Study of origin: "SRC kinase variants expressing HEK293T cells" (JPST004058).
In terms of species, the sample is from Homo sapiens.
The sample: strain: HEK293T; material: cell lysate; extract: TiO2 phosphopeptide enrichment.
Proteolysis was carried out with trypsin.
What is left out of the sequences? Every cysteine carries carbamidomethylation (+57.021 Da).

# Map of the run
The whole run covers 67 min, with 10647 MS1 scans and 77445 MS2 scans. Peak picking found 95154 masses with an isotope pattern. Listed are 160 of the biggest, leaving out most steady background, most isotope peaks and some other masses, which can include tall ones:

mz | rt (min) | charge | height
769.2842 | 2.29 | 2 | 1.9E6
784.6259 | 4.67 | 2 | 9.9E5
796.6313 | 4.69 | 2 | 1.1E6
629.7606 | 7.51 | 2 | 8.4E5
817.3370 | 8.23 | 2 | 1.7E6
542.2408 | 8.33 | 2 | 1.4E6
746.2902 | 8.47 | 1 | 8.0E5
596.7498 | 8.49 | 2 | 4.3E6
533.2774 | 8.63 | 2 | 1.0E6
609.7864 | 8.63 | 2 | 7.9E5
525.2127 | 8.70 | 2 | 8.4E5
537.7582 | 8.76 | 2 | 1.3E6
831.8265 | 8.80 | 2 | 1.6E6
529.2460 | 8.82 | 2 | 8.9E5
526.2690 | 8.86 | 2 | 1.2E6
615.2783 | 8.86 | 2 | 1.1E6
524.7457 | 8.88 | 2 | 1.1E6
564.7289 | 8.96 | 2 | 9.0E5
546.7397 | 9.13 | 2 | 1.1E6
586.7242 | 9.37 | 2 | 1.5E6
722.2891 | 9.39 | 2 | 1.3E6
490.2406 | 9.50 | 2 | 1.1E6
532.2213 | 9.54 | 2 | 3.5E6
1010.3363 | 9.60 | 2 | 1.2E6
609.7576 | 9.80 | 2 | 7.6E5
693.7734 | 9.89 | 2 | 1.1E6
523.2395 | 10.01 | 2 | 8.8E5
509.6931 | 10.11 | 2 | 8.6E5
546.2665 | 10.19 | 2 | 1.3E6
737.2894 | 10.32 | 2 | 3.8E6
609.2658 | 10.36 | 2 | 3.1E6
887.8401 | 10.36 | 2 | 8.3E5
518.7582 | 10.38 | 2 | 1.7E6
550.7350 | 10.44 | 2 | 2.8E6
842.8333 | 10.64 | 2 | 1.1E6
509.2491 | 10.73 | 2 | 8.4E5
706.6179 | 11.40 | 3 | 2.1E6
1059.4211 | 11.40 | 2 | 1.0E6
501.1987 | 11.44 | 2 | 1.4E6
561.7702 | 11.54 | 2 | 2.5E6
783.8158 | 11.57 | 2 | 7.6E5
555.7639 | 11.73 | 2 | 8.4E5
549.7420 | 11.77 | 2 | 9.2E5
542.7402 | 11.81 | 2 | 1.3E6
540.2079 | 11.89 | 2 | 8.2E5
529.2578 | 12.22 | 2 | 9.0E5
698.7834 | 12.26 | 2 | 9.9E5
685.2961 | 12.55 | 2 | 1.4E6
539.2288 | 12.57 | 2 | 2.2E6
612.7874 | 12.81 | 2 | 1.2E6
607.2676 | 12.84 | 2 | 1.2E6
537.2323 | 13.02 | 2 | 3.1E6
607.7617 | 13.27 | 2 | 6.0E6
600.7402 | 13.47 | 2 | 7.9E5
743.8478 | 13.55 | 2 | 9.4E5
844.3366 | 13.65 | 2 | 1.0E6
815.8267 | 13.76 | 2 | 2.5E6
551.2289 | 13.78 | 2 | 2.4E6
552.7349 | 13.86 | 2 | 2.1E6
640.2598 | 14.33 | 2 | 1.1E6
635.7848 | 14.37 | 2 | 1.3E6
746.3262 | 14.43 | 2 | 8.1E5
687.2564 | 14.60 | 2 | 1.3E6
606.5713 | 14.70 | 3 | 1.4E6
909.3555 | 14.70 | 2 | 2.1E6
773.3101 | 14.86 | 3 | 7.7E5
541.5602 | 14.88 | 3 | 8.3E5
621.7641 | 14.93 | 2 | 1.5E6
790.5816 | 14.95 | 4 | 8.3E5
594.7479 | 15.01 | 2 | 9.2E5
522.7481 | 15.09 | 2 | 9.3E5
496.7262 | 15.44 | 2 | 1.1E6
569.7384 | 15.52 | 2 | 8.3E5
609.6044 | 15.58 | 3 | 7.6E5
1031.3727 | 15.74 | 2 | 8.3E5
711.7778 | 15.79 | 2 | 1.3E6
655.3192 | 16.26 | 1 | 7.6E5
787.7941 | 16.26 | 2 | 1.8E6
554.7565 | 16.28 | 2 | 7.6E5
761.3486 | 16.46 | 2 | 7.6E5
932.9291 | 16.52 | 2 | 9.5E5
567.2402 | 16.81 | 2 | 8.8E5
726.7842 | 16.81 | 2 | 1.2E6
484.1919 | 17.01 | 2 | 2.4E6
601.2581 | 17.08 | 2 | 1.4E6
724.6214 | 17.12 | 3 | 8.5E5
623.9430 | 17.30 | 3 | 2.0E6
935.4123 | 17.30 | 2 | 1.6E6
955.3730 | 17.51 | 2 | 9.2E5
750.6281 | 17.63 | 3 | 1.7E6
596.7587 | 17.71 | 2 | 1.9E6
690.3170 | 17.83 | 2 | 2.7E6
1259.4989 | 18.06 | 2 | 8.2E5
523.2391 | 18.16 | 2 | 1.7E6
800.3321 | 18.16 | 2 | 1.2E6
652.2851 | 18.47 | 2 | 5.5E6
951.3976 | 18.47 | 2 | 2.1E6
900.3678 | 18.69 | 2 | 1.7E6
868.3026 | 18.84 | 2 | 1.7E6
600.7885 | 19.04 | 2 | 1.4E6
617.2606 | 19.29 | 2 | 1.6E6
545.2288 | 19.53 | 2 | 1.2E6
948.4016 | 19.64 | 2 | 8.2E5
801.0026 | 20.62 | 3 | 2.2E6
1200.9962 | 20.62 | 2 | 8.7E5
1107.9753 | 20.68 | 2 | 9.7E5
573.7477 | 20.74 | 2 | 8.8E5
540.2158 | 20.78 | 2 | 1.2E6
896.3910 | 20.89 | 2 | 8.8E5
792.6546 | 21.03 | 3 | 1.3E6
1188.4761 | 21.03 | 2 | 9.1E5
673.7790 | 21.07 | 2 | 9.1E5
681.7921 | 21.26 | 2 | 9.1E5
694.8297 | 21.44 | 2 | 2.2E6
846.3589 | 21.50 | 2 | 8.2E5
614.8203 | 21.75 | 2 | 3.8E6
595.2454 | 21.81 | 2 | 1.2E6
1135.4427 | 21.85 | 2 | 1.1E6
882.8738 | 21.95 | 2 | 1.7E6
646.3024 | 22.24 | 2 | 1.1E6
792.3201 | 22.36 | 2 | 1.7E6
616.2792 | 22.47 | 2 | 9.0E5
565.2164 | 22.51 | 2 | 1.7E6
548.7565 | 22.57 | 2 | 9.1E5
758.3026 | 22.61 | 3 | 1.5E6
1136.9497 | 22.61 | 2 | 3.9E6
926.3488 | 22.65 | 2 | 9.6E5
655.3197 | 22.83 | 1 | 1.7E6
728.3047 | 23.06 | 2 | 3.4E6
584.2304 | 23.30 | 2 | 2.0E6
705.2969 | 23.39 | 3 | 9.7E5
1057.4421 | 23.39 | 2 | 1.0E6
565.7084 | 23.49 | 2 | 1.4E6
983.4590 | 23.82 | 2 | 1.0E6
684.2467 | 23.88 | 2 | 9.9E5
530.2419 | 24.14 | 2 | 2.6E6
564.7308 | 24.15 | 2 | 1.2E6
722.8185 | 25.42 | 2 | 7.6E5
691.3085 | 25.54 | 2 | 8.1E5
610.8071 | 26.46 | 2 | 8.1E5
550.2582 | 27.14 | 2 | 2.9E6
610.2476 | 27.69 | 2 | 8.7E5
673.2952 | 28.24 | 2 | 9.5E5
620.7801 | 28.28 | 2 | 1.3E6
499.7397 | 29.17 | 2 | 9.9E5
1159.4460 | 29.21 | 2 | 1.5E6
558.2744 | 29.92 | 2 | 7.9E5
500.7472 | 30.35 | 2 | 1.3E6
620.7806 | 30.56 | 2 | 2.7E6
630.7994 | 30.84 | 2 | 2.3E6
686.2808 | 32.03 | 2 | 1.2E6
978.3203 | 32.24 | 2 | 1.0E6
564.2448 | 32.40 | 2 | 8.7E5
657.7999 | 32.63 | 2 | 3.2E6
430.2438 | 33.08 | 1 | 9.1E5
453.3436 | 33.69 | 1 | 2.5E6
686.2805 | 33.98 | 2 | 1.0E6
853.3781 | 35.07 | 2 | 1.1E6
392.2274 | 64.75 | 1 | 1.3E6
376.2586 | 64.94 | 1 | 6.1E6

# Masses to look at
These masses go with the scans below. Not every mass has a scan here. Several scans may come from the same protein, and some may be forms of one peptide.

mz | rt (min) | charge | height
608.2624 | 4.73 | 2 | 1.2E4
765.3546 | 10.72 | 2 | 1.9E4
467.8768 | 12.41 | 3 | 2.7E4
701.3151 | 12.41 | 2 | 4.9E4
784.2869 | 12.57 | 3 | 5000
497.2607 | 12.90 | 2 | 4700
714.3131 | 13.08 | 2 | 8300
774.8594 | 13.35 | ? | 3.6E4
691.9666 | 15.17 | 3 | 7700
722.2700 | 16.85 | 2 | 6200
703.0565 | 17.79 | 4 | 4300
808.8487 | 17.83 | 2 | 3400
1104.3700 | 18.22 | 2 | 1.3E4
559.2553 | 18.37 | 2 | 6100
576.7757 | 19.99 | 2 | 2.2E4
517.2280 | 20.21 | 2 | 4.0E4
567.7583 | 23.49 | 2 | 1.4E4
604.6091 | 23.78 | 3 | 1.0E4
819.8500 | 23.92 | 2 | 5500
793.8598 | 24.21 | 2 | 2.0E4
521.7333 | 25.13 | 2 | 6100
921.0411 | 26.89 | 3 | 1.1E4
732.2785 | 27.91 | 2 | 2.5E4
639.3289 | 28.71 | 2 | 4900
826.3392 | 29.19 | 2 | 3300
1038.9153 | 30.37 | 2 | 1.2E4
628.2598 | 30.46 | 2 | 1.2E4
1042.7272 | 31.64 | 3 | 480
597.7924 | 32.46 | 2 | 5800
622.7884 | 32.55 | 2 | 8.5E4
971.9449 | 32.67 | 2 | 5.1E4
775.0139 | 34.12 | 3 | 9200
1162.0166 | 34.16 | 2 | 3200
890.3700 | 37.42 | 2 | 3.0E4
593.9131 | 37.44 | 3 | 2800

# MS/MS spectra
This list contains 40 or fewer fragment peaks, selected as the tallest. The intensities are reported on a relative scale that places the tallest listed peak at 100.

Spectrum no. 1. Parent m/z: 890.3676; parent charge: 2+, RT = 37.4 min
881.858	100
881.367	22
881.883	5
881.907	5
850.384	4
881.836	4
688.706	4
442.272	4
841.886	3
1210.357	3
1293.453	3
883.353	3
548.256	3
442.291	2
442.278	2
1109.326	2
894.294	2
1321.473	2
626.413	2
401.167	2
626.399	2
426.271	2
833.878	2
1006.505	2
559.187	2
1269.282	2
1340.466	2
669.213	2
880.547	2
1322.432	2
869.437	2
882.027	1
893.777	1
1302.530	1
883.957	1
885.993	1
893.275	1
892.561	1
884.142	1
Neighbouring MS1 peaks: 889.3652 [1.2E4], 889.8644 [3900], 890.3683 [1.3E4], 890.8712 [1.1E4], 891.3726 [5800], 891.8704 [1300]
Putative IDs:
  QWY(+79.97)ESHY(+79.97)ALPLGR (50%)
  QWYES(+79.97)HY(+79.97)ALPLGR (40%)
Protein: Small ribosomal subunit protein eS8 (RPS8, P62241)
Fragment matches for the leading candidate: 881.858 is p-NH3++ | 881.367 is p-H2O++ | 442.278 is y4 | 894.294 is b6-NH3 | 626.399 is y6 | 1006.505 is y8 | 669.213 is b4-H2O | 869.437 is y7

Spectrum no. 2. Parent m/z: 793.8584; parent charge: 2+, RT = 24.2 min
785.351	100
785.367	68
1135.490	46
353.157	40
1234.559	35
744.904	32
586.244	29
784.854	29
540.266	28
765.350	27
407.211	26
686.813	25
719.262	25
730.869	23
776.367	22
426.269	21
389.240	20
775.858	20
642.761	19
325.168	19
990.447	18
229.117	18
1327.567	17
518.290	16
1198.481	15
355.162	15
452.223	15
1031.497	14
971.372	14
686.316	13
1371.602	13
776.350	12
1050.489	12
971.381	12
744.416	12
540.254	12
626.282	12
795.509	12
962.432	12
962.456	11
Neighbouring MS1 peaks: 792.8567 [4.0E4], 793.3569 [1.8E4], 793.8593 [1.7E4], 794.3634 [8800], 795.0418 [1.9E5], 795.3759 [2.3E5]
Putative IDs:
  GTGHVSSTY(+79.97)VEELK (99%)
Protein: Serine/threonine-protein phosphatase 4 regulatory subunit 3B (PPP4R3B, Q5MIZ7)
Fragment matches: 785.351 is p-NH3++ | 1135.490 is y9 | 353.157 is b4 | 1234.559 is y10 | 784.854 is p-H2O++ | 765.350 is y13++ | 389.240 is y3 | 229.117 is internal VE | 518.290 is y4 | 1198.481 is b11 | 355.162 is b8-H2O++ | 452.223 is b5 | 686.316 is y11++ | 1371.602 is y11 | 626.282 is b7

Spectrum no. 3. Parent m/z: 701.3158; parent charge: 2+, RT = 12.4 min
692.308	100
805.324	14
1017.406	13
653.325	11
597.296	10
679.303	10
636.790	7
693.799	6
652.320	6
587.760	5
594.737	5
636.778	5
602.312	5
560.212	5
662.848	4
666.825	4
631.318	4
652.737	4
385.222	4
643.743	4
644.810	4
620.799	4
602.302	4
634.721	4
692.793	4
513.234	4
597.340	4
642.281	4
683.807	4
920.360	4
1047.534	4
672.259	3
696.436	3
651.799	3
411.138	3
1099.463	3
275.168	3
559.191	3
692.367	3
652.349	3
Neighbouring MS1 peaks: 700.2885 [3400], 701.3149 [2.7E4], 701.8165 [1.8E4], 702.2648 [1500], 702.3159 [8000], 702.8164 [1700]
Putative IDs:
  EVRPDTQY(+79.97)TGR (90%)
Protein: 18S rRNA (guanine-N(7))-methyltransferase (BUD23, O43709)
Fragment matches: 692.308 is p-H2O++ | 805.324 is y6 | 1017.406 is y8 | 597.296 is b5 | 636.790 is y10++ | 652.320 is p-H3PO4++ | 385.222 is b3 | 692.793 is p-NH3++ | 920.360 is y7 | 559.191 is y4-NH3

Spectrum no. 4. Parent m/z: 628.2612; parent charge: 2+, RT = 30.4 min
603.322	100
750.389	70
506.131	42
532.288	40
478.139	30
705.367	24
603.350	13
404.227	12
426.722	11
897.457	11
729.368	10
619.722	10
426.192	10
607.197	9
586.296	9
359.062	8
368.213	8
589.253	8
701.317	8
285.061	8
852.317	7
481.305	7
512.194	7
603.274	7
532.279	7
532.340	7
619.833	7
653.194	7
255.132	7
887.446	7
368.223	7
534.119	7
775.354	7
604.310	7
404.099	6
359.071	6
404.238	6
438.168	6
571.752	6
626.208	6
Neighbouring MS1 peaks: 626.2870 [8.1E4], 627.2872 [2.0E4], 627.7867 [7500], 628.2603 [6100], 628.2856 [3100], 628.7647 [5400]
Putative IDs:
  Y(+79.97)DFFAQQTR (99%)
Protein: Mesoderm induction early response protein 1 (MIER1, Q8N108)
Fragment matches: 603.322 is y5 | 750.389 is y6 | 506.131 is b3 | 532.288 is y4 | 478.139 is a3 | 404.227 is y3 | 897.457 is y7 | 586.296 is y5-NH3 | 359.062 is b2 | 653.194 is b4

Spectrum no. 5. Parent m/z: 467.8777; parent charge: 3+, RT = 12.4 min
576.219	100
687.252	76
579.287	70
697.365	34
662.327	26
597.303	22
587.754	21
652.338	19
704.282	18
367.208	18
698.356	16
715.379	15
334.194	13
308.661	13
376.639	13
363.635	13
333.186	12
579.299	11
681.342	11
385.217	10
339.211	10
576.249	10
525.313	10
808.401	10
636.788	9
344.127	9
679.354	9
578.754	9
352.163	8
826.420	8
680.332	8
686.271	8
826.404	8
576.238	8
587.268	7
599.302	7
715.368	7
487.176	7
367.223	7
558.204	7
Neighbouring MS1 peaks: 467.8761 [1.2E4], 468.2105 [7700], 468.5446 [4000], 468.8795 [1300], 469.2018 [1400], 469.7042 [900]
The same neutral mass as scan 3, in a different charge state and at about the same time. Recurring here: scan 3's b3, b5 and y10++.
Putative IDs:
  EVRPDTQY(+79.97)TGR (99%)
Protein: 18S rRNA (guanine-N(7))-methyltransferase (BUD23, O43709)
Fragment matches: 576.219 is y4 | 687.252 is y5-NH3 | 579.287 is b5-H2O | 597.303 is b5 | 704.282 is y5 | 367.208 is b3-H2O | 698.356 is b6 | 333.186 is y3 | 385.217 is b3 | 808.401 is b7-H2O | 636.788 is y10++ | 344.127 is y5-NH3++ | 578.754 is y9-NH3++ | 680.332 is b6-H2O | 686.271 is y5-H2O | 826.404 is b7 | 558.204 is y4-H2O

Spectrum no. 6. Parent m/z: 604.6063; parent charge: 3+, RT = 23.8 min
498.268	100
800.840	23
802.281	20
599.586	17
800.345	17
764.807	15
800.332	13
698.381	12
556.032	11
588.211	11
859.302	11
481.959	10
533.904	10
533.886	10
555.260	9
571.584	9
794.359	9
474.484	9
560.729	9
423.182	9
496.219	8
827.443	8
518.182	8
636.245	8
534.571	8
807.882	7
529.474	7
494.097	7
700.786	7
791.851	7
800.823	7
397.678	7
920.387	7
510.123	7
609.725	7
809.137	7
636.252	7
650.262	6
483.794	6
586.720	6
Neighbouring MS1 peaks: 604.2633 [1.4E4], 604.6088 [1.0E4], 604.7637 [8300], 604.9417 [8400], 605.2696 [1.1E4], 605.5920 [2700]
Putative IDs:
  VLAQYY(+79.97)TVTDEHHR (45%)
  VLAQY(+79.97)YTVTDEHHR (40%)
Protein: Cell growth-regulating nucleolar protein (LYAR, Q9NX58)
Fragment matches for the leading candidate: 800.840 is y12++ isotope | 764.807 is y11++ | 800.332 is y12++ | 533.886 is y12+++ | 571.584 is y13+++ | 794.359 is y6 | 700.786 is y10++ | 397.678 is y6++

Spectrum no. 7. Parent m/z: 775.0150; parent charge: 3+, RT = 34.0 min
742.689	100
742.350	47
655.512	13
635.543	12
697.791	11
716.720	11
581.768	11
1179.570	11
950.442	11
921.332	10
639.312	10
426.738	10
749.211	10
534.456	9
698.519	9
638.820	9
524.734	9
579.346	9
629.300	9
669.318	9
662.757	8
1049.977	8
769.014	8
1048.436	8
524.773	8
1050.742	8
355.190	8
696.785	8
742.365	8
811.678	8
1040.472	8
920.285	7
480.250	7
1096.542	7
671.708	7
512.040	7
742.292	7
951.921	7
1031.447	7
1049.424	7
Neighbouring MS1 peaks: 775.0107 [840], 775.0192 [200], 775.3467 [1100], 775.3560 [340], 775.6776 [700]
Putative IDs:
  RLSS(+79.97)AS(+79.97)TGKPPLSVEDDFEK (10%)
  RLS(+79.97)SAS(+79.97)TGKPPLSVEDDFEK (10%)
  RLS(+79.97)S(+79.97)ASTGKPPLSVEDDFEK (10%)
  RLSS(+79.97)ASTGKPPLS(+79.97)VEDDFEK (5%)
Protein: Zinc finger CCCH domain-containing protein 11A (ZC3H11A, O75152) (or a close relative), if the peptide is right
Fragment matches for the leading candidate: 742.689 is p-H3PO4+++ isotope | 742.350 is p-H3PO4+++ | 950.442 is b9-H3PO4 | 629.300 is y11-H2O++ | 769.014 is p-H2O+++ | 1048.436 is b9

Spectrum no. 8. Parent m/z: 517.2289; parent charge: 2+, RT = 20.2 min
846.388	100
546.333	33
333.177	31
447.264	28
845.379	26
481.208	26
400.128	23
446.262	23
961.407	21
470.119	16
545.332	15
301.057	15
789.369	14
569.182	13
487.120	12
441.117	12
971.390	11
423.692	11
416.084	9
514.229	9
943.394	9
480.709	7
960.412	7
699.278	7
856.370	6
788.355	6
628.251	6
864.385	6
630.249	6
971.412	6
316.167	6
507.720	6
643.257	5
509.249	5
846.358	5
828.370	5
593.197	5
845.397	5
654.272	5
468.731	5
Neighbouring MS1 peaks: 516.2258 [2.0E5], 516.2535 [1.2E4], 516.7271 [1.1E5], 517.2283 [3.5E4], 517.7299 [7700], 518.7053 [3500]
Putative IDs:
  ADGY(+79.97)VLEGK via the M+2 peak (99%)
Protein: Small ribosomal subunit protein eS8 (RPS8, P62241)
Fragment matches: 846.388 is y7 isotope | 546.333 is y5 isotope | 333.177 is y3 | 845.379 is y7 | 481.208 is y8++ isotope | 400.128 is internal GY(+79.97)V | 446.262 is y4 | 961.407 is y8 isotope | 545.332 is y5 | 487.120 is b4 | 416.084 is internal DGY(+79.97) | 943.394 is y8-NH3 | 480.709 is y8++ | 960.412 is y8 | 699.278 is b6 | 788.355 is y6 | 507.720 is p-NH3++ | 828.370 is y7-NH3

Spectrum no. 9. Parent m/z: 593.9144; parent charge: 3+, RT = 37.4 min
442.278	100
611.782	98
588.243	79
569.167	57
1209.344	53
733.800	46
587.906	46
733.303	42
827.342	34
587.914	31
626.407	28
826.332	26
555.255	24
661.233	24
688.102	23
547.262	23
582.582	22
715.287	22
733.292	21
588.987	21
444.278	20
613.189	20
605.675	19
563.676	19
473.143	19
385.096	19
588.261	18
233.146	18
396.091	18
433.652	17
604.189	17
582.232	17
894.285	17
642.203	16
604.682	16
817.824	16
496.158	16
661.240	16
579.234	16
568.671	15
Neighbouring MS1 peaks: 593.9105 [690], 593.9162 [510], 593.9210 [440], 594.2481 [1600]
Putative IDs:
  QWY(+79.97)ESHY(+79.97)ALPLGR (99%)
Protein: Small ribosomal subunit protein eS8 (RPS8, P62241)
Fragment matches: 442.278 is y4 | 611.782 is y10++ | 588.243 is p-NH3+++ | 569.167 is b7-NH3++ | 733.800 is y11++ isotope | 733.303 is y11++ | 587.914 is p-H2O+++ | 626.407 is y6 | 826.332 is y12++ | 661.233 is b9-NH3++ | 547.262 is y9++ | 613.189 is b8++ | 604.189 is b8-H2O++ | 894.285 is b6-NH3 | 604.682 is b8-NH3++ | 817.824 is y12-NH3++ | 568.671 is b7-H2O++

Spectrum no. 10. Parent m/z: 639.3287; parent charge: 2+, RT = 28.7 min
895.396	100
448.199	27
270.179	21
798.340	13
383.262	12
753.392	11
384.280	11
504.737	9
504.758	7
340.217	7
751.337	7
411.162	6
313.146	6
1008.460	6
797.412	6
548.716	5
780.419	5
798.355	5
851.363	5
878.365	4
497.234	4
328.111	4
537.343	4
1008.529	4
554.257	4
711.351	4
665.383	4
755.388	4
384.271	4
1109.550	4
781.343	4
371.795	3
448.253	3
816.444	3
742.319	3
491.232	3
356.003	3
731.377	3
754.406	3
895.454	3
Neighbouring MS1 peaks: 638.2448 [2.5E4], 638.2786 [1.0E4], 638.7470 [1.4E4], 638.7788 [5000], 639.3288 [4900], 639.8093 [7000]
Putative IDs:
  AVVLPGGTATS(+79.97)PK (90%)
Protein: Zinc finger protein 687 (ZNF687, Q8N1G0)
Fragment matches: 895.396 is y9 | 448.199 is y9++ | 270.179 is b3 | 798.340 is y8 | 383.262 is b4 | 504.737 is y10++ | 411.162 is y3 | 313.146 is internal PGGT | 1008.460 is y10 | 797.412 is y9-H3PO4 | 878.365 is y9-NH3 | 537.343 is b6

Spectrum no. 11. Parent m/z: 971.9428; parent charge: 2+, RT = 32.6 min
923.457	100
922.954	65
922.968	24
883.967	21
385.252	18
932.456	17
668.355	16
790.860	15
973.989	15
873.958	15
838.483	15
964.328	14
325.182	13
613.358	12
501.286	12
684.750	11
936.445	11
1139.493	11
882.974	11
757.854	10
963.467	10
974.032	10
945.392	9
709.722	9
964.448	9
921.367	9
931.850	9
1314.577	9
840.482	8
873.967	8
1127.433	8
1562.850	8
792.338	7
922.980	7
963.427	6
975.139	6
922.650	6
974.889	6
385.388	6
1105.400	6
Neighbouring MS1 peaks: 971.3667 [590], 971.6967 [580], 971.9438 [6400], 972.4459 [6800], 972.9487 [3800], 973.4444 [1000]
Putative IDs:
  TQLS(+79.97)QGRSS(+79.97)PQLDPLR (35%)
  T(+79.97)QLSQGRSS(+79.97)PQLDPLR (30%)
  TQLS(+79.97)QGRS(+79.97)SPQLDPLR (10%)
  T(+79.97)QLSQGRS(+79.97)SPQLDPLR (5%)
Protein: Protein LSM14 homolog A (LSM14A, Q8ND56)
Fragment matches for the leading candidate: 923.457 is p-H3PO4++ isotope | 922.954 is p-H3PO4++ | 385.252 is y3 | 668.355 is y12-H3PO4++ | 838.483 is y7 | 325.182 is b3-H2O | 613.358 is y5 | 921.367 is b8-NH3 | 792.338 is y13-NH3++ | 963.427 is p-NH3++ | 1105.400 is b9

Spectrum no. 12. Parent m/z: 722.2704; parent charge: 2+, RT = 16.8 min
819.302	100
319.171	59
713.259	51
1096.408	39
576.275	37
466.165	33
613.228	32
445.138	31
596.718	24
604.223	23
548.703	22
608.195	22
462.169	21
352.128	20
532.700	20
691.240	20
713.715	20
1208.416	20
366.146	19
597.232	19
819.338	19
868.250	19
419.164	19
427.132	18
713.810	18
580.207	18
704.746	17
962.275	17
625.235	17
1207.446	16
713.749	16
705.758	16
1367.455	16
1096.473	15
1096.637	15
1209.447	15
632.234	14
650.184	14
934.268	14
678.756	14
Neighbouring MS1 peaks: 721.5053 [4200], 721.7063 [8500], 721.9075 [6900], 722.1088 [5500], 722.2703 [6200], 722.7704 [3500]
Putative IDs:
  SMENYY(+79.97)QESGR (99%)
Protein: ATP-dependent DNA helicase Q1 (RECQL, P46063)
Fragment matches: 819.302 is y6 | 319.171 is y3 | 713.259 is p-H2O++ | 1096.408 is y8 | 576.275 is y5 | 613.228 is y9++ | 445.138 is b4-NH3 | 604.223 is y9-H2O++ | 548.703 is y8++ | 608.195 is b5-NH3 | 462.169 is b4 | 1208.416 is y9-NH3 | 597.232 is a5 | 868.250 is b6 | 625.235 is b5 | 1207.446 is y9-H2O | 713.749 is p-NH3++ | 650.184 is internal ENYY(+79.97) | 678.756 is y10++

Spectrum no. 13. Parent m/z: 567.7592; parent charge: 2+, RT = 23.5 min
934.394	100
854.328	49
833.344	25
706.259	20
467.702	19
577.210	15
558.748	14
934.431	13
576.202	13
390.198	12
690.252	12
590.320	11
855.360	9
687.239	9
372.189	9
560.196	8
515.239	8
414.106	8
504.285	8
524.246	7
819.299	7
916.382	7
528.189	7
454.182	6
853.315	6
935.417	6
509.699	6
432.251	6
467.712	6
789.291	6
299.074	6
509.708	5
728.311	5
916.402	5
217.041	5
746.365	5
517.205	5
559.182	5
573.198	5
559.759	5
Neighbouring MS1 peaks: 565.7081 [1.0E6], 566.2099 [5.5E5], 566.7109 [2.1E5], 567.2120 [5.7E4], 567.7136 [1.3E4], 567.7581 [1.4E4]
Putative IDs:
  SITY(+79.97)SLENK (99%)
Protein: Isoform 2 of Proteasome adapter and scaffold protein ECM29 (ECPAS, Q5VYK3-2) (or a close relative)
Fragment matches: 934.394 is y7 | 833.344 is y6 | 467.702 is y7++ | 558.748 is p-H2O++ | 390.198 is y3 | 590.320 is y5 | 372.189 is y3-H2O | 515.239 is y8-H2O++ | 524.246 is y8++ | 916.382 is y7-H2O | 573.198 is internal Y(+79.97)SLE

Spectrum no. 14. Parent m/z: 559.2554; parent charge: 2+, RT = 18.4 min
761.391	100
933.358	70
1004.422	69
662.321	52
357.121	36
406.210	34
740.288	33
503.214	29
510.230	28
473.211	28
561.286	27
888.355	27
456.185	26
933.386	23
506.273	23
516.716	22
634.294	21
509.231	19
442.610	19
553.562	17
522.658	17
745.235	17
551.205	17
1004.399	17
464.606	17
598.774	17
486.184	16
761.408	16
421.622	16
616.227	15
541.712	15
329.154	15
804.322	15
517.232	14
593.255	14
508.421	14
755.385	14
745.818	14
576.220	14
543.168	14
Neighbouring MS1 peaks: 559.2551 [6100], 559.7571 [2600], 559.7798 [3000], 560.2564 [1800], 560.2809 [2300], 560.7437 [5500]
Putative IDs:
  IY(+79.97)VSANSGAR (90%)
Protein: Acetyl-CoA carboxylase 1 (ACACA, Q13085)
Fragment matches: 761.391 is y8 | 1004.422 is y9 | 662.321 is y7 | 357.121 is b2 | 456.185 is b3

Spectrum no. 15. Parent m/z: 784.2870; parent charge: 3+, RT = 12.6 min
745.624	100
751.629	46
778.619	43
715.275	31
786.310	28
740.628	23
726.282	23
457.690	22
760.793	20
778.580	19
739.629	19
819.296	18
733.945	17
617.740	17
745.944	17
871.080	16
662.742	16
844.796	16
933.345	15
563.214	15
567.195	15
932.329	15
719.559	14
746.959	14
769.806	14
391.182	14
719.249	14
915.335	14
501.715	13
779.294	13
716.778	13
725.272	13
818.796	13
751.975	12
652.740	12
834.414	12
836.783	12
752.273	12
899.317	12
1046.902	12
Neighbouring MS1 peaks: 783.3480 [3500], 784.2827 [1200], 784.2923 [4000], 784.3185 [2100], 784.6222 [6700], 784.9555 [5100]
Putative IDs:
  HLDGEEDGS(+79.97)SDQSQASGTT(+79.97)GGR (10%)
  HLDGEEDGS(+79.97)SDQSQASGT(+79.97)TGGR (10%)
  HLDGEEDGSS(+79.97)DQSQASGTT(+79.97)GGR (10%)
  HLDGEEDGSS(+79.97)DQSQASGT(+79.97)TGGR (10%)
Protein: Melanoma-associated antigen D2 (MAGED2, Q9UNF1), if the peptide is right
Fragment matches for the leading candidate: 751.629 is p-H3PO4+++ | 778.619 is p-NH3+++ | 715.275 is y7 | 786.310 is y8 | 457.690 is y9++ | 819.296 is b15++ isotope | 932.329 is b18-H2O++ | 769.806 is b15-H3PO4++ | 719.249 is b13++ | 818.796 is b15++

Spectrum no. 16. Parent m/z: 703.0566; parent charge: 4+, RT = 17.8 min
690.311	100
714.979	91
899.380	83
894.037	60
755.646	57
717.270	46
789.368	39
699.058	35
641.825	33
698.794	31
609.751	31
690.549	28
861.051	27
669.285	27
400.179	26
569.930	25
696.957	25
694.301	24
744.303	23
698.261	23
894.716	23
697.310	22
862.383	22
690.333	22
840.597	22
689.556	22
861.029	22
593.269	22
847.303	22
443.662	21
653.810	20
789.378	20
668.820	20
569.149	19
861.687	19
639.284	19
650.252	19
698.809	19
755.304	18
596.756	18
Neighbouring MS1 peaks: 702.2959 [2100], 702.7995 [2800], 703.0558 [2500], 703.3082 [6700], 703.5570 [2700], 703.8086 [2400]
Putative IDs:
  LDGQTPHDERQDSINAY(+79.97)NEPNSTK (40%)
  LDGQTPHDERQDS(+79.97)INAYNEPNSTK (10%)
  LDGQT(+79.97)PHDERQDSINAYNEPNSTK (5%)
Protein: SWI/SNF-related matrix-associated actin-dependent regulator of chromatin subfamily A member 5 (SMARCA5, O60264), if the peptide is right
Fragment matches for the leading candidate: 899.380 is y23+++ | 698.794 is p-NH3++++ | 861.029 is y22+++ | 593.269 is b16+++ | 789.378 is y7 | 639.284 is b11++ | 755.304 is b19+++

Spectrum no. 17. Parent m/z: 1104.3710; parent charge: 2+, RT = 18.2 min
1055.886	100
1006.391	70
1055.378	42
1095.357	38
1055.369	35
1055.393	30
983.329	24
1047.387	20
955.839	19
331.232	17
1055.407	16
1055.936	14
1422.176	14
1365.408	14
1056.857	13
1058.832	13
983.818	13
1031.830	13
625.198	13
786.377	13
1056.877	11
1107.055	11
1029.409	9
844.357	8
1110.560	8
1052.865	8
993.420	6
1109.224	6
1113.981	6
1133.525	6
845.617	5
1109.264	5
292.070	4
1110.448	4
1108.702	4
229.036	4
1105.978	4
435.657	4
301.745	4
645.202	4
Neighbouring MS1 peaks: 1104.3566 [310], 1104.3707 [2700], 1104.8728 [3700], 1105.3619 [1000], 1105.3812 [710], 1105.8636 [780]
Putative IDs: not identified

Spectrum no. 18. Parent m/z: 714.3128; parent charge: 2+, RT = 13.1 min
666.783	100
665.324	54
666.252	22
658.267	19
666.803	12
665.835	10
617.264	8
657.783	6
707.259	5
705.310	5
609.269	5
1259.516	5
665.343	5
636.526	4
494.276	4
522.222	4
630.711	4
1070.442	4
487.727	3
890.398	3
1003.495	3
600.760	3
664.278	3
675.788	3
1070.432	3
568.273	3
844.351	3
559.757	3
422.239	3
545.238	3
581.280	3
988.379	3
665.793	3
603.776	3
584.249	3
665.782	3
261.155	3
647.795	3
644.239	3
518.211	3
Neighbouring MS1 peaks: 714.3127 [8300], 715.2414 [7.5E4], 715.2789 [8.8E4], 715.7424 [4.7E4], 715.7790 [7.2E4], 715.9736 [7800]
Putative IDs:
  PAASIAS(+79.97)GGSNSSNK (45%)
  PAASIASGGS(+79.97)NSSNK (15%)
  PAASIASGGSNSS(+79.97)NK (15%)
  PAASIASGGSNS(+79.97)SNK (10%)
Protein: SWI/SNF-related matrix-associated actin-dependent regulator of chromatin subfamily A member 5 (SMARCA5, O60264)
Fragment matches for the leading candidate: 665.324 is p-H3PO4++ | 705.310 is p-H2O++ | 1259.516 is y13 | 890.398 is y10-H3PO4 | 1003.495 is y11-H3PO4 | 422.239 is b5-H2O | 581.280 is y13-H3PO4++ | 988.379 is y10 | 665.782 is y14++ | 261.155 is y2

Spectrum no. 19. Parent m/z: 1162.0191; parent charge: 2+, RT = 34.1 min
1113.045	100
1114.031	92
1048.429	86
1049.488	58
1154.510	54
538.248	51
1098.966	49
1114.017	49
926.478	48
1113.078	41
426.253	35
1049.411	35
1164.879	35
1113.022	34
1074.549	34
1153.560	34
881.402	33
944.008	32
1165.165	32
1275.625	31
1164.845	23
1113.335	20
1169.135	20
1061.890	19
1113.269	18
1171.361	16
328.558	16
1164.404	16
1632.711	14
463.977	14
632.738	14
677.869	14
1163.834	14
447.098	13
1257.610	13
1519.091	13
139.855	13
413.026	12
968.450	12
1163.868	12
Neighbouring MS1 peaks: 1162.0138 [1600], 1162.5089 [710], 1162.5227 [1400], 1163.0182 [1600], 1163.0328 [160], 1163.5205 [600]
Putative IDs:
  RLSS(+79.97)AS(+79.97)TGKPPLSVEDDFEK (40%)
  RLSS(+79.97)AST(+79.97)GKPPLSVEDDFEK (20%)
  RLS(+79.97)SAS(+79.97)TGKPPLSVEDDFEK (10%)
  RLS(+79.97)S(+79.97)ASTGKPPLSVEDDFEK (5%)
Protein: Zinc finger CCCH domain-containing protein 11A (ZC3H11A, O75152) (or a close relative), if the peptide is right
Fragment matches for the leading candidate: 1048.429 is b9 | 538.248 is y4 | 426.253 is b4-H3PO4 | 1113.022 is p-H3PO4++ | 881.402 is y7 | 1275.625 is y11 | 1257.610 is b12-H3PO4

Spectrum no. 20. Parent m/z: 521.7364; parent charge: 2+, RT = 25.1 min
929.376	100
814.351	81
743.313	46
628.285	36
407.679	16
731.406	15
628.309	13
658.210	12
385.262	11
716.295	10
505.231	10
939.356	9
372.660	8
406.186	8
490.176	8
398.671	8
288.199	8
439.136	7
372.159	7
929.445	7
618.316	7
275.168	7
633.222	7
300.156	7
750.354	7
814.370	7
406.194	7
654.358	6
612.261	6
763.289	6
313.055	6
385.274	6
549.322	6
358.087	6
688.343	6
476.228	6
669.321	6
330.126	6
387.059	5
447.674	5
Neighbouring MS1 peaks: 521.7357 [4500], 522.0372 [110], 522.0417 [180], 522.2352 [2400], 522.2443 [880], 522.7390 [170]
Putative IDs:
  LDADY(+79.97)PLR (99%)
Protein: Density-regulated protein (DENR, O43583)
Fragment matches: 929.376 is y7 | 814.351 is y6 | 743.313 is y5 | 628.285 is y4 | 407.679 is y6++ | 658.210 is b5 | 398.671 is y6-H2O++ | 372.159 is y5++ | 300.156 is b3

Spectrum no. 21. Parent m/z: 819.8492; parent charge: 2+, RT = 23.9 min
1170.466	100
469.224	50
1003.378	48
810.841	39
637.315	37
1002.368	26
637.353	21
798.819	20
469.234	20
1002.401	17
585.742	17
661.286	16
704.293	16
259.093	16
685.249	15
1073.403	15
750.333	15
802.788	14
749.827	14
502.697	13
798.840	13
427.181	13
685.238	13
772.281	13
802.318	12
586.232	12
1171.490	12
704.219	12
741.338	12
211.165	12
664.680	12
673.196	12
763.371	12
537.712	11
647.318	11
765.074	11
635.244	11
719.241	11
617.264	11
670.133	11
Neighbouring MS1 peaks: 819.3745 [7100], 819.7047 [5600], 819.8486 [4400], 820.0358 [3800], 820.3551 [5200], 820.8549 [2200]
Putative IDs:
  EPLETTCFY(+79.97)RDK (35%)
Protein: LIM homeobox transcription factor 1-alpha (LMX1A, Q8TE12), if the peptide is right
Fragment matches: 1170.466 is y8 | 810.841 is p-H2O++ | 469.234 is b4 | 585.742 is y8++

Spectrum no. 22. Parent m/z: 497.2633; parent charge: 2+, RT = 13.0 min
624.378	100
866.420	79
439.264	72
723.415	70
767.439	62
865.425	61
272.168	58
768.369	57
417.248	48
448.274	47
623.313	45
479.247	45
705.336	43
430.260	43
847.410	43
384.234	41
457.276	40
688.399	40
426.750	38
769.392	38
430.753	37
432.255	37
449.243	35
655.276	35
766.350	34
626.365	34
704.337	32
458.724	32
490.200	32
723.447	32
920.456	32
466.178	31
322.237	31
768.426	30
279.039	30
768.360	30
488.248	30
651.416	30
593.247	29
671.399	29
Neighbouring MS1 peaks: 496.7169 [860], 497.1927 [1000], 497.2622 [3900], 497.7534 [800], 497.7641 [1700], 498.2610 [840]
Putative IDs:
  KPLTTT(+79.97)PR (90%)
Protein: Ribosomal RNA processing protein 1 homolog B (RRP1B, Q14684)
Fragment matches: 624.378 is b6-H3PO4 | 767.439 is y7-H3PO4 | 865.425 is y7 | 272.168 is y2 | 768.369 is y6 | 448.274 is p-H3PO4++ | 705.336 is b6-NH3 | 847.410 is y7-H2O | 655.276 is y5 | 704.337 is b6-H2O | 488.248 is p-H2O++

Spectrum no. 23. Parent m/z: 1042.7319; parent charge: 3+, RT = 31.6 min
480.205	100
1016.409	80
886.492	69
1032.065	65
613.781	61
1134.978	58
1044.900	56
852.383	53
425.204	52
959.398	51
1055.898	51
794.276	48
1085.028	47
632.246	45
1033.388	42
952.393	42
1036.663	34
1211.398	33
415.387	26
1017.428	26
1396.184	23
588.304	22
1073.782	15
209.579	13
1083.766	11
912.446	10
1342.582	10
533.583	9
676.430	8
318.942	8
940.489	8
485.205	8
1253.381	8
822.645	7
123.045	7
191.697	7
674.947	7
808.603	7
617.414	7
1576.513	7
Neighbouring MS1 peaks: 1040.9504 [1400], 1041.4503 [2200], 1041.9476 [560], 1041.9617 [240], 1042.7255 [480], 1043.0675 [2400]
Putative IDs:
  GDSGVDTQNS(+79.97)EGNADEEDPLGPNCYYDK (35%)
  GDS(+79.97)GVDTQNSEGNADEEDPLGPNCYYDK (15%)
  GDSGVDT(+79.97)QNSEGNADEEDPLGPNCYYDK (10%)
Protein: Protein LSM14 homolog A (LSM14A, Q8ND56), if the peptide is right
Fragment matches for the leading candidate: 480.205 is y7++ | 1016.409 is y8 | 613.781 is y10++ | 425.204 is y3 | 959.398 is y7 | 632.246 is b7

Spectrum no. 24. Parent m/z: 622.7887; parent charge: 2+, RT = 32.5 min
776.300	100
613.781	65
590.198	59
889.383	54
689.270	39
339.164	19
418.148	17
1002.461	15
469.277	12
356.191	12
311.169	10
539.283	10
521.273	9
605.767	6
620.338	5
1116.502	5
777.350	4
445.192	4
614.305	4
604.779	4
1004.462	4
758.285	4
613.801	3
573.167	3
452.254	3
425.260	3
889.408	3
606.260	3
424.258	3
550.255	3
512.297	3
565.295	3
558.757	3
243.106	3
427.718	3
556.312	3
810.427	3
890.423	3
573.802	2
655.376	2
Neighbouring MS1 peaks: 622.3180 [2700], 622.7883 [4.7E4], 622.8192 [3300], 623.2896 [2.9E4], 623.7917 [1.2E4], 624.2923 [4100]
Putative IDs:
  QNLLSVGDY(+79.97)R (99%)
Protein: SWI/SNF-related matrix-associated actin-dependent regulator of chromatin subfamily A member 5 (SMARCA5, O60264)
Fragment matches: 776.300 is y6 | 613.781 is p-H2O++ | 590.198 is y4 | 889.383 is y7 | 689.270 is y5 | 339.164 is b3-NH3 | 418.148 is y2 | 1002.461 is y8 | 469.277 is b4 | 356.191 is b3 | 539.283 is b5-NH3 | 1116.502 is y9 | 445.192 is y7++ | 758.285 is y6-H2O | 573.167 is y4-NH3 | 452.254 is b4-NH3 | 550.255 is y9-NH3++ | 558.757 is y9++ | 243.106 is b2 | 556.312 is b5 | 573.802 is p-H3PO4++ | 655.376 is b6

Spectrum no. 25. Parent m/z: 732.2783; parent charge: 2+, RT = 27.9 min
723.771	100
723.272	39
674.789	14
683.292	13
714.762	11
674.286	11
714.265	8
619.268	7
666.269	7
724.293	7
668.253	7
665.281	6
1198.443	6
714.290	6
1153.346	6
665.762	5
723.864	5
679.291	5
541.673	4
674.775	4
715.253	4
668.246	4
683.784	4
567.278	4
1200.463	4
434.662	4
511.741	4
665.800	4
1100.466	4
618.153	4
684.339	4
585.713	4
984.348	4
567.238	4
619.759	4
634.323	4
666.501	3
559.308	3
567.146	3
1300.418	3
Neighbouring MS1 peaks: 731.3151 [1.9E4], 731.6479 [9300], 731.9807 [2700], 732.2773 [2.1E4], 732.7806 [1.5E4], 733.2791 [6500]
Putative IDs:
  QHSS(+79.97)DSFDDAFK (25%)
  QHS(+79.97)SDSFDDAFK (20%)
  QHSSDS(+79.97)FDDAFK (10%)
Protein: Cap-specific mRNA (nucleoside-2'-O-)-methyltransferase 1 (CMTR1, Q8N1G2), if the peptide is right
Fragment matches for the leading candidate: 723.771 is p-NH3++ | 723.272 is p-H2O++ | 683.292 is p-H3PO4++ | 619.268 is y11-H3PO4++ | 1198.443 is y10 | 1153.346 is b10-NH3 | 668.246 is y11++ | 1100.466 is y10-H3PO4 | 618.153 is b5-NH3 | 1300.418 is b11-NH3

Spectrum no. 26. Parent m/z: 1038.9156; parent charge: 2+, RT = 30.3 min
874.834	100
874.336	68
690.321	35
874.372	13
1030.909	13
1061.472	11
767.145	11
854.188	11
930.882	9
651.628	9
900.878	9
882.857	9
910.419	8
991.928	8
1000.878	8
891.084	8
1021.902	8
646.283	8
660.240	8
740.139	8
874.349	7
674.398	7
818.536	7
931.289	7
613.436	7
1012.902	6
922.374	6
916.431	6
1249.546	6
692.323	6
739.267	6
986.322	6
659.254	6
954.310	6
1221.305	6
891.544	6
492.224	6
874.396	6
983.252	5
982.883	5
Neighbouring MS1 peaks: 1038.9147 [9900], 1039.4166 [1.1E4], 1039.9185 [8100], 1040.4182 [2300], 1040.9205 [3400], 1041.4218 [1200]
Putative IDs:
  SEIPCY(+79.97)WENQPTGCQK (90%)
Protein: Zinc finger CCCH domain-containing protein 11A (ZC3H11A, O75152) (or a close relative)
Fragment matches: 874.336 is y13++ | 690.321 is y6 | 1061.472 is y9 | 930.882 is y14++ | 922.374 is y14-NH3++ | 492.224 is y4

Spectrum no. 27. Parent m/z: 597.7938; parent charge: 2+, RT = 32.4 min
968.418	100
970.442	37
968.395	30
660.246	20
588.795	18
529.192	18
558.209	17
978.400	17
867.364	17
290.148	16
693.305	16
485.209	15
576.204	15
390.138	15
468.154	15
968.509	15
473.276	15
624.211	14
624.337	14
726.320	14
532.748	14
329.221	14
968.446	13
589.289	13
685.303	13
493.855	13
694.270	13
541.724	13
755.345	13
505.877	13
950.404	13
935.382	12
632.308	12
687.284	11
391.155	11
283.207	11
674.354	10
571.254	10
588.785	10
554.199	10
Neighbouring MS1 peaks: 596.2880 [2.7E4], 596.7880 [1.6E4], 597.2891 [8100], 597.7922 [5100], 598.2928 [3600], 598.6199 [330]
Putative IDs:
  LLTY(+79.97)NSLYK (60%)
  LLTYNSLY(+79.97)K (35%)
Protein: Helicase MOV-10 (MOV10, Q9HCE1)
Fragment matches for the leading candidate: 968.418 is y7 | 867.364 is y6 | 624.337 is y5 | 532.748 is y8-NH3++ | 589.289 is p-NH3++ | 685.303 is b5 | 950.404 is y7-H2O | 571.254 is b4 | 588.785 is p-H2O++

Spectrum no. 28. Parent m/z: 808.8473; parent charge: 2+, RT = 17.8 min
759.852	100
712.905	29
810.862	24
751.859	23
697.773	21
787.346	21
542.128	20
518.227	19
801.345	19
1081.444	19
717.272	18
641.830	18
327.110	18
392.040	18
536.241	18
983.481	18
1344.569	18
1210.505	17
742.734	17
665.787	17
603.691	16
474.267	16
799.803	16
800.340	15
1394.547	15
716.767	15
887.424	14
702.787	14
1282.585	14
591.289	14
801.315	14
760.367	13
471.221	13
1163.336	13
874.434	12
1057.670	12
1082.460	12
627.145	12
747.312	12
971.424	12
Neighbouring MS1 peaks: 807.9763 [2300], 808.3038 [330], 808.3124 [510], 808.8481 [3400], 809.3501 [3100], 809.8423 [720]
Putative IDs:
  DKYEPAAVS(+79.97)EQGDK (60%)
Protein: Sodium/potassium-transporting ATPase subunit alpha-1 (ATP1A1, P05023), if the peptide is right
Fragment matches: 759.852 is p-H3PO4++ | 518.227 is b4-H2O | 1081.444 is y10 | 536.241 is b4 | 983.481 is y10-H3PO4 | 1210.505 is y11 | 800.340 is p-NH3++ | 874.434 is b8

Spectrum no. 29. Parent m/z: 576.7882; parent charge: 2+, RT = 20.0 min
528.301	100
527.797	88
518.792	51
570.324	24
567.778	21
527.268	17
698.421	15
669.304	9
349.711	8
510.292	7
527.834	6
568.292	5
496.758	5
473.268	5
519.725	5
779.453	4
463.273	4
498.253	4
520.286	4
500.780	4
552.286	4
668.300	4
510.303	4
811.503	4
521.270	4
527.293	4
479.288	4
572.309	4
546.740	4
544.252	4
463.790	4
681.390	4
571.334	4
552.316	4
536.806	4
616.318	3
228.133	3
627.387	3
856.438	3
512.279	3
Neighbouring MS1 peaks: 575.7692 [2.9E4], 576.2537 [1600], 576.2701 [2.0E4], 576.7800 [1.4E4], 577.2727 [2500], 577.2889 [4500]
Putative IDs:
  IT(+79.97)GNPVVTNR via the M+2 peak (15%)
  ITGNPVVT(+79.97)NR via the M+2 peak (15%)
Protein: Helicase MOV-10 (MOV10, Q9HCE1), if the peptide is right
Fragment matches for the leading candidate: no ion series assigned

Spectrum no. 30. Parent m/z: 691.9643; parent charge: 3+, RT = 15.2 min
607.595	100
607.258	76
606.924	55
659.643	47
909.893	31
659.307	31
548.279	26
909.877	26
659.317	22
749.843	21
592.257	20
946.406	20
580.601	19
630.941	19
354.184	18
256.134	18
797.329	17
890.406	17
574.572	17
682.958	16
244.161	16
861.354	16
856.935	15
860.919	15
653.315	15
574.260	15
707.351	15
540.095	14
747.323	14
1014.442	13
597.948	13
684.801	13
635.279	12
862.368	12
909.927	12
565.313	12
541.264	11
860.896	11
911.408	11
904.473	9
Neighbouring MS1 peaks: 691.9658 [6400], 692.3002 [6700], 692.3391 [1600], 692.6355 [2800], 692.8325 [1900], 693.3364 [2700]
Putative IDs:
  SPAPGAPTRS(+79.97)PST(+79.97)PAKS(+79.97)PK (30%)
  SPAPGAPTRS(+79.97)PS(+79.97)TPAKS(+79.97)PK (15%)
  SPAPGAPTRSPS(+79.97)T(+79.97)PAKS(+79.97)PK (5%)
Protein: Myb-binding protein 1A (MYBBP1A, Q9BQG0), if the peptide is right
Fragment matches for the leading candidate: 607.595 is y16+++ 2nd isotope | 607.258 is y16+++ isotope | 606.924 is y16+++ | 659.643 is p-H3PO4+++ isotope | 659.307 is p-H3PO4+++ | 909.877 is y16++ | 354.184 is y6++ | 256.134 is b3 | 797.329 is y13++ | 244.161 is y2 | 861.354 is y15++ | 707.351 is y6 | 635.279 is b13-H3PO4++ | 860.896 is y16-H3PO4++ | 904.473 is b10-H3PO4

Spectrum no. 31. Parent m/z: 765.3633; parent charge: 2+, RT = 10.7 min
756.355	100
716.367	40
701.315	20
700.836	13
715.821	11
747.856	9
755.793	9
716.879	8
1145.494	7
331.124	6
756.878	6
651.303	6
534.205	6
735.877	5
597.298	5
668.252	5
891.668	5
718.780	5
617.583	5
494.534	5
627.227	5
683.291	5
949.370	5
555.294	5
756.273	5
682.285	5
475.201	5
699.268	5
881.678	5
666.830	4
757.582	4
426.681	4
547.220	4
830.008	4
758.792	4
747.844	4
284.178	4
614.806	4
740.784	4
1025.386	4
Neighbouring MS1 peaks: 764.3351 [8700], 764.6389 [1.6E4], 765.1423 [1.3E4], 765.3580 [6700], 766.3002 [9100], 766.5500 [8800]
Against scan 3, this peptide measures about 128.10 Da heavier. Recurring here: scan 3's b5. Moved by the same mass, divided by the ion's charge: scan 3's y8 to 1145.494 (y9 here), y10++ to 700.836 (y11++ here).
Putative IDs:
  EVRPDTQY(+79.97)TGRK (80%)
  EVRPDT(+79.97)QYTGRK (5%)
Protein: 18S rRNA (guanine-N(7))-methyltransferase (BUD23, O43709)
Fragment matches for the leading candidate: 756.355 is p-H2O++ | 716.367 is p-H3PO4++ | 700.836 is y11++ | 1145.494 is y9 | 651.303 is y10++ | 597.298 is b5 | 683.291 is b11-H2O++

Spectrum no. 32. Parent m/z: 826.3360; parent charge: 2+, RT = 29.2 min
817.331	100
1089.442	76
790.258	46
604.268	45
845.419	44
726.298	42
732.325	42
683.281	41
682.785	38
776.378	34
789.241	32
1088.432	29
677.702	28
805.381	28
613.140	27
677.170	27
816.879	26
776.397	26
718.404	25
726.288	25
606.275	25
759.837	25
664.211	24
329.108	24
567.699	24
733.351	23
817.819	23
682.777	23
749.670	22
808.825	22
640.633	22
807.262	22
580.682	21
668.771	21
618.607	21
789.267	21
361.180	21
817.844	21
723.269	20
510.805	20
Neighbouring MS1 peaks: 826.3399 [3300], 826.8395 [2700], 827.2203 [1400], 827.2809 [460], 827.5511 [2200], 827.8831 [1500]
Putative IDs:
  EASFEY(+79.97)LQNEGER (99%)
Protein: Acetyl-CoA carboxylase 1 (ACACA, Q13085) (or a close relative)
Fragment matches: 817.331 is p-H2O++ | 604.268 is y5 | 845.419 is y7 | 726.298 is y11++ | 732.325 is y6 | 789.241 is b6-H2O | 1088.432 is y8 | 817.819 is p-NH3++ | 682.777 is y10++ | 807.262 is b6 | 361.180 is y3

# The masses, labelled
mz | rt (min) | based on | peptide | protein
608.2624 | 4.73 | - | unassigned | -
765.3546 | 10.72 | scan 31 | EVRPDTQY(+79.97)TGRK (site uncertain) | BUD23
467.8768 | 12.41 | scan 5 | EVRPDTQY(+79.97)TGR | BUD23
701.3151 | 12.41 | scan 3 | EVRPDTQY(+79.97)TGR | BUD23
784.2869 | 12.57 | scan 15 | HLDGEEDGS(+79.97)SDQSQASGTT(+79.97)GGR (only a guess) | MAGED2, if the peptide is right
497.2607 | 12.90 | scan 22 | KPLTTT(+79.97)PR | RRP1B
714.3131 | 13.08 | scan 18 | PAASIAS(+79.97)GGSNSSNK (site uncertain) | SMARCA5
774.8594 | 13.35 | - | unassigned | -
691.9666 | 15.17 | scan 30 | SPAPGAPTRS(+79.97)PST(+79.97)PAKS(+79.97)PK (only a guess) | MYBBP1A, if the peptide is right
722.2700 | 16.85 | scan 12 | SMENYY(+79.97)QESGR | RECQL
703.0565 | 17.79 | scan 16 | LDGQTPHDERQDSINAY(+79.97)NEPNSTK (only a guess) | SMARCA5, if the peptide is right
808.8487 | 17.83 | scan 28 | DKYEPAAVS(+79.97)EQGDK (uncertain) | ATP1A1, if the peptide is right
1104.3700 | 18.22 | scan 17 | unassigned | -
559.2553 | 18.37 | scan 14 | IY(+79.97)VSANSGAR | ACACA
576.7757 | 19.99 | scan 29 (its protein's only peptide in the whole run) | IT(+79.97)GNPVVTNR via the M+2 peak (only a guess) | MOV10, if the peptide is right (rests on one peptide)
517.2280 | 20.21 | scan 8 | ADGY(+79.97)VLEGK via the M+2 peak | RPS8
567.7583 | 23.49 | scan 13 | SITY(+79.97)SLENK | ECPAS (or a close relative)
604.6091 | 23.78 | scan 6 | VLAQYY(+79.97)TVTDEHHR (site uncertain) | LYAR
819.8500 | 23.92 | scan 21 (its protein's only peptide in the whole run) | EPLETTCFY(+79.97)RDK (only a guess) | LMX1A, if the peptide is right (rests on one peptide)
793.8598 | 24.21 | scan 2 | GTGHVSSTY(+79.97)VEELK | PPP4R3B
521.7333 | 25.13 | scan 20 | LDADY(+79.97)PLR | DENR
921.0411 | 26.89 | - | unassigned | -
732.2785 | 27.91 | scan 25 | QHSS(+79.97)DSFDDAFK (only a guess) | CMTR1, if the peptide is right
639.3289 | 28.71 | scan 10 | AVVLPGGTATS(+79.97)PK | ZNF687
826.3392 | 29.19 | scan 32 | EASFEY(+79.97)LQNEGER | ACACA (or a close relative)
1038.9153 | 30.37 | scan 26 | SEIPCY(+79.97)WENQPTGCQK | ZC3H11A (or a close relative)
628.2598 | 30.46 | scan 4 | Y(+79.97)DFFAQQTR | MIER1
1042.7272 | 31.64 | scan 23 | GDSGVDTQNS(+79.97)EGNADEEDPLGPNCYYDK (only a guess) | LSM14A, if the peptide is right
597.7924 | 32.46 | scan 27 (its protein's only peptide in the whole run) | LLTY(+79.97)NSLYK (site uncertain) | MOV10 (rests on one peptide)
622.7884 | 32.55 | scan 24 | QNLLSVGDY(+79.97)R | SMARCA5
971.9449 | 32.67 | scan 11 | TQLS(+79.97)QGRSS(+79.97)PQLDPLR (site uncertain) | LSM14A
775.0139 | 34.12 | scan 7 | RLSS(+79.97)AS(+79.97)TGKPPLSVEDDFEK (only a guess) | ZC3H11A (or a close relative), if the peptide is right
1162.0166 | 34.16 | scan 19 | RLSS(+79.97)AS(+79.97)TGKPPLSVEDDFEK (only a guess) | ZC3H11A (or a close relative), if the peptide is right
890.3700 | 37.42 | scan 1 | QWY(+79.97)ESHY(+79.97)ALPLGR (site uncertain) | RPS8
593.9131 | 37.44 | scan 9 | QWY(+79.97)ESHY(+79.97)ALPLGR | RPS8

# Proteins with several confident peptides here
- Scans 1, 8 and 9: 2 peptides of Small ribosomal subunit protein eS8 (RPS8, P62241). These scans cover residues 111-123 and 185-193 of its 208 residues.
- Scans 3, 5 and 31: 2 peptides of 18S rRNA (guanine-N(7))-methyltransferase (BUD23, O43709). These scans cover residues 265-276 of its 281 residues.
- Scans 14 and 32: 2 peptides of Acetyl-CoA carboxylase 1 (ACACA, Q13085). These scans cover residues 1436-1448 and 1714-1723 of its 2346 residues. 1 of the peptides could also come from a close relative.
- Scans 18 and 24: 2 peptides of SWI/SNF-related matrix-associated actin-dependent regulator of chromatin subfamily A member 5 (SMARCA5, O60264). These scans cover residues 20-34 and 133-142 of its 1052 residues. Scan 16 may belong here too.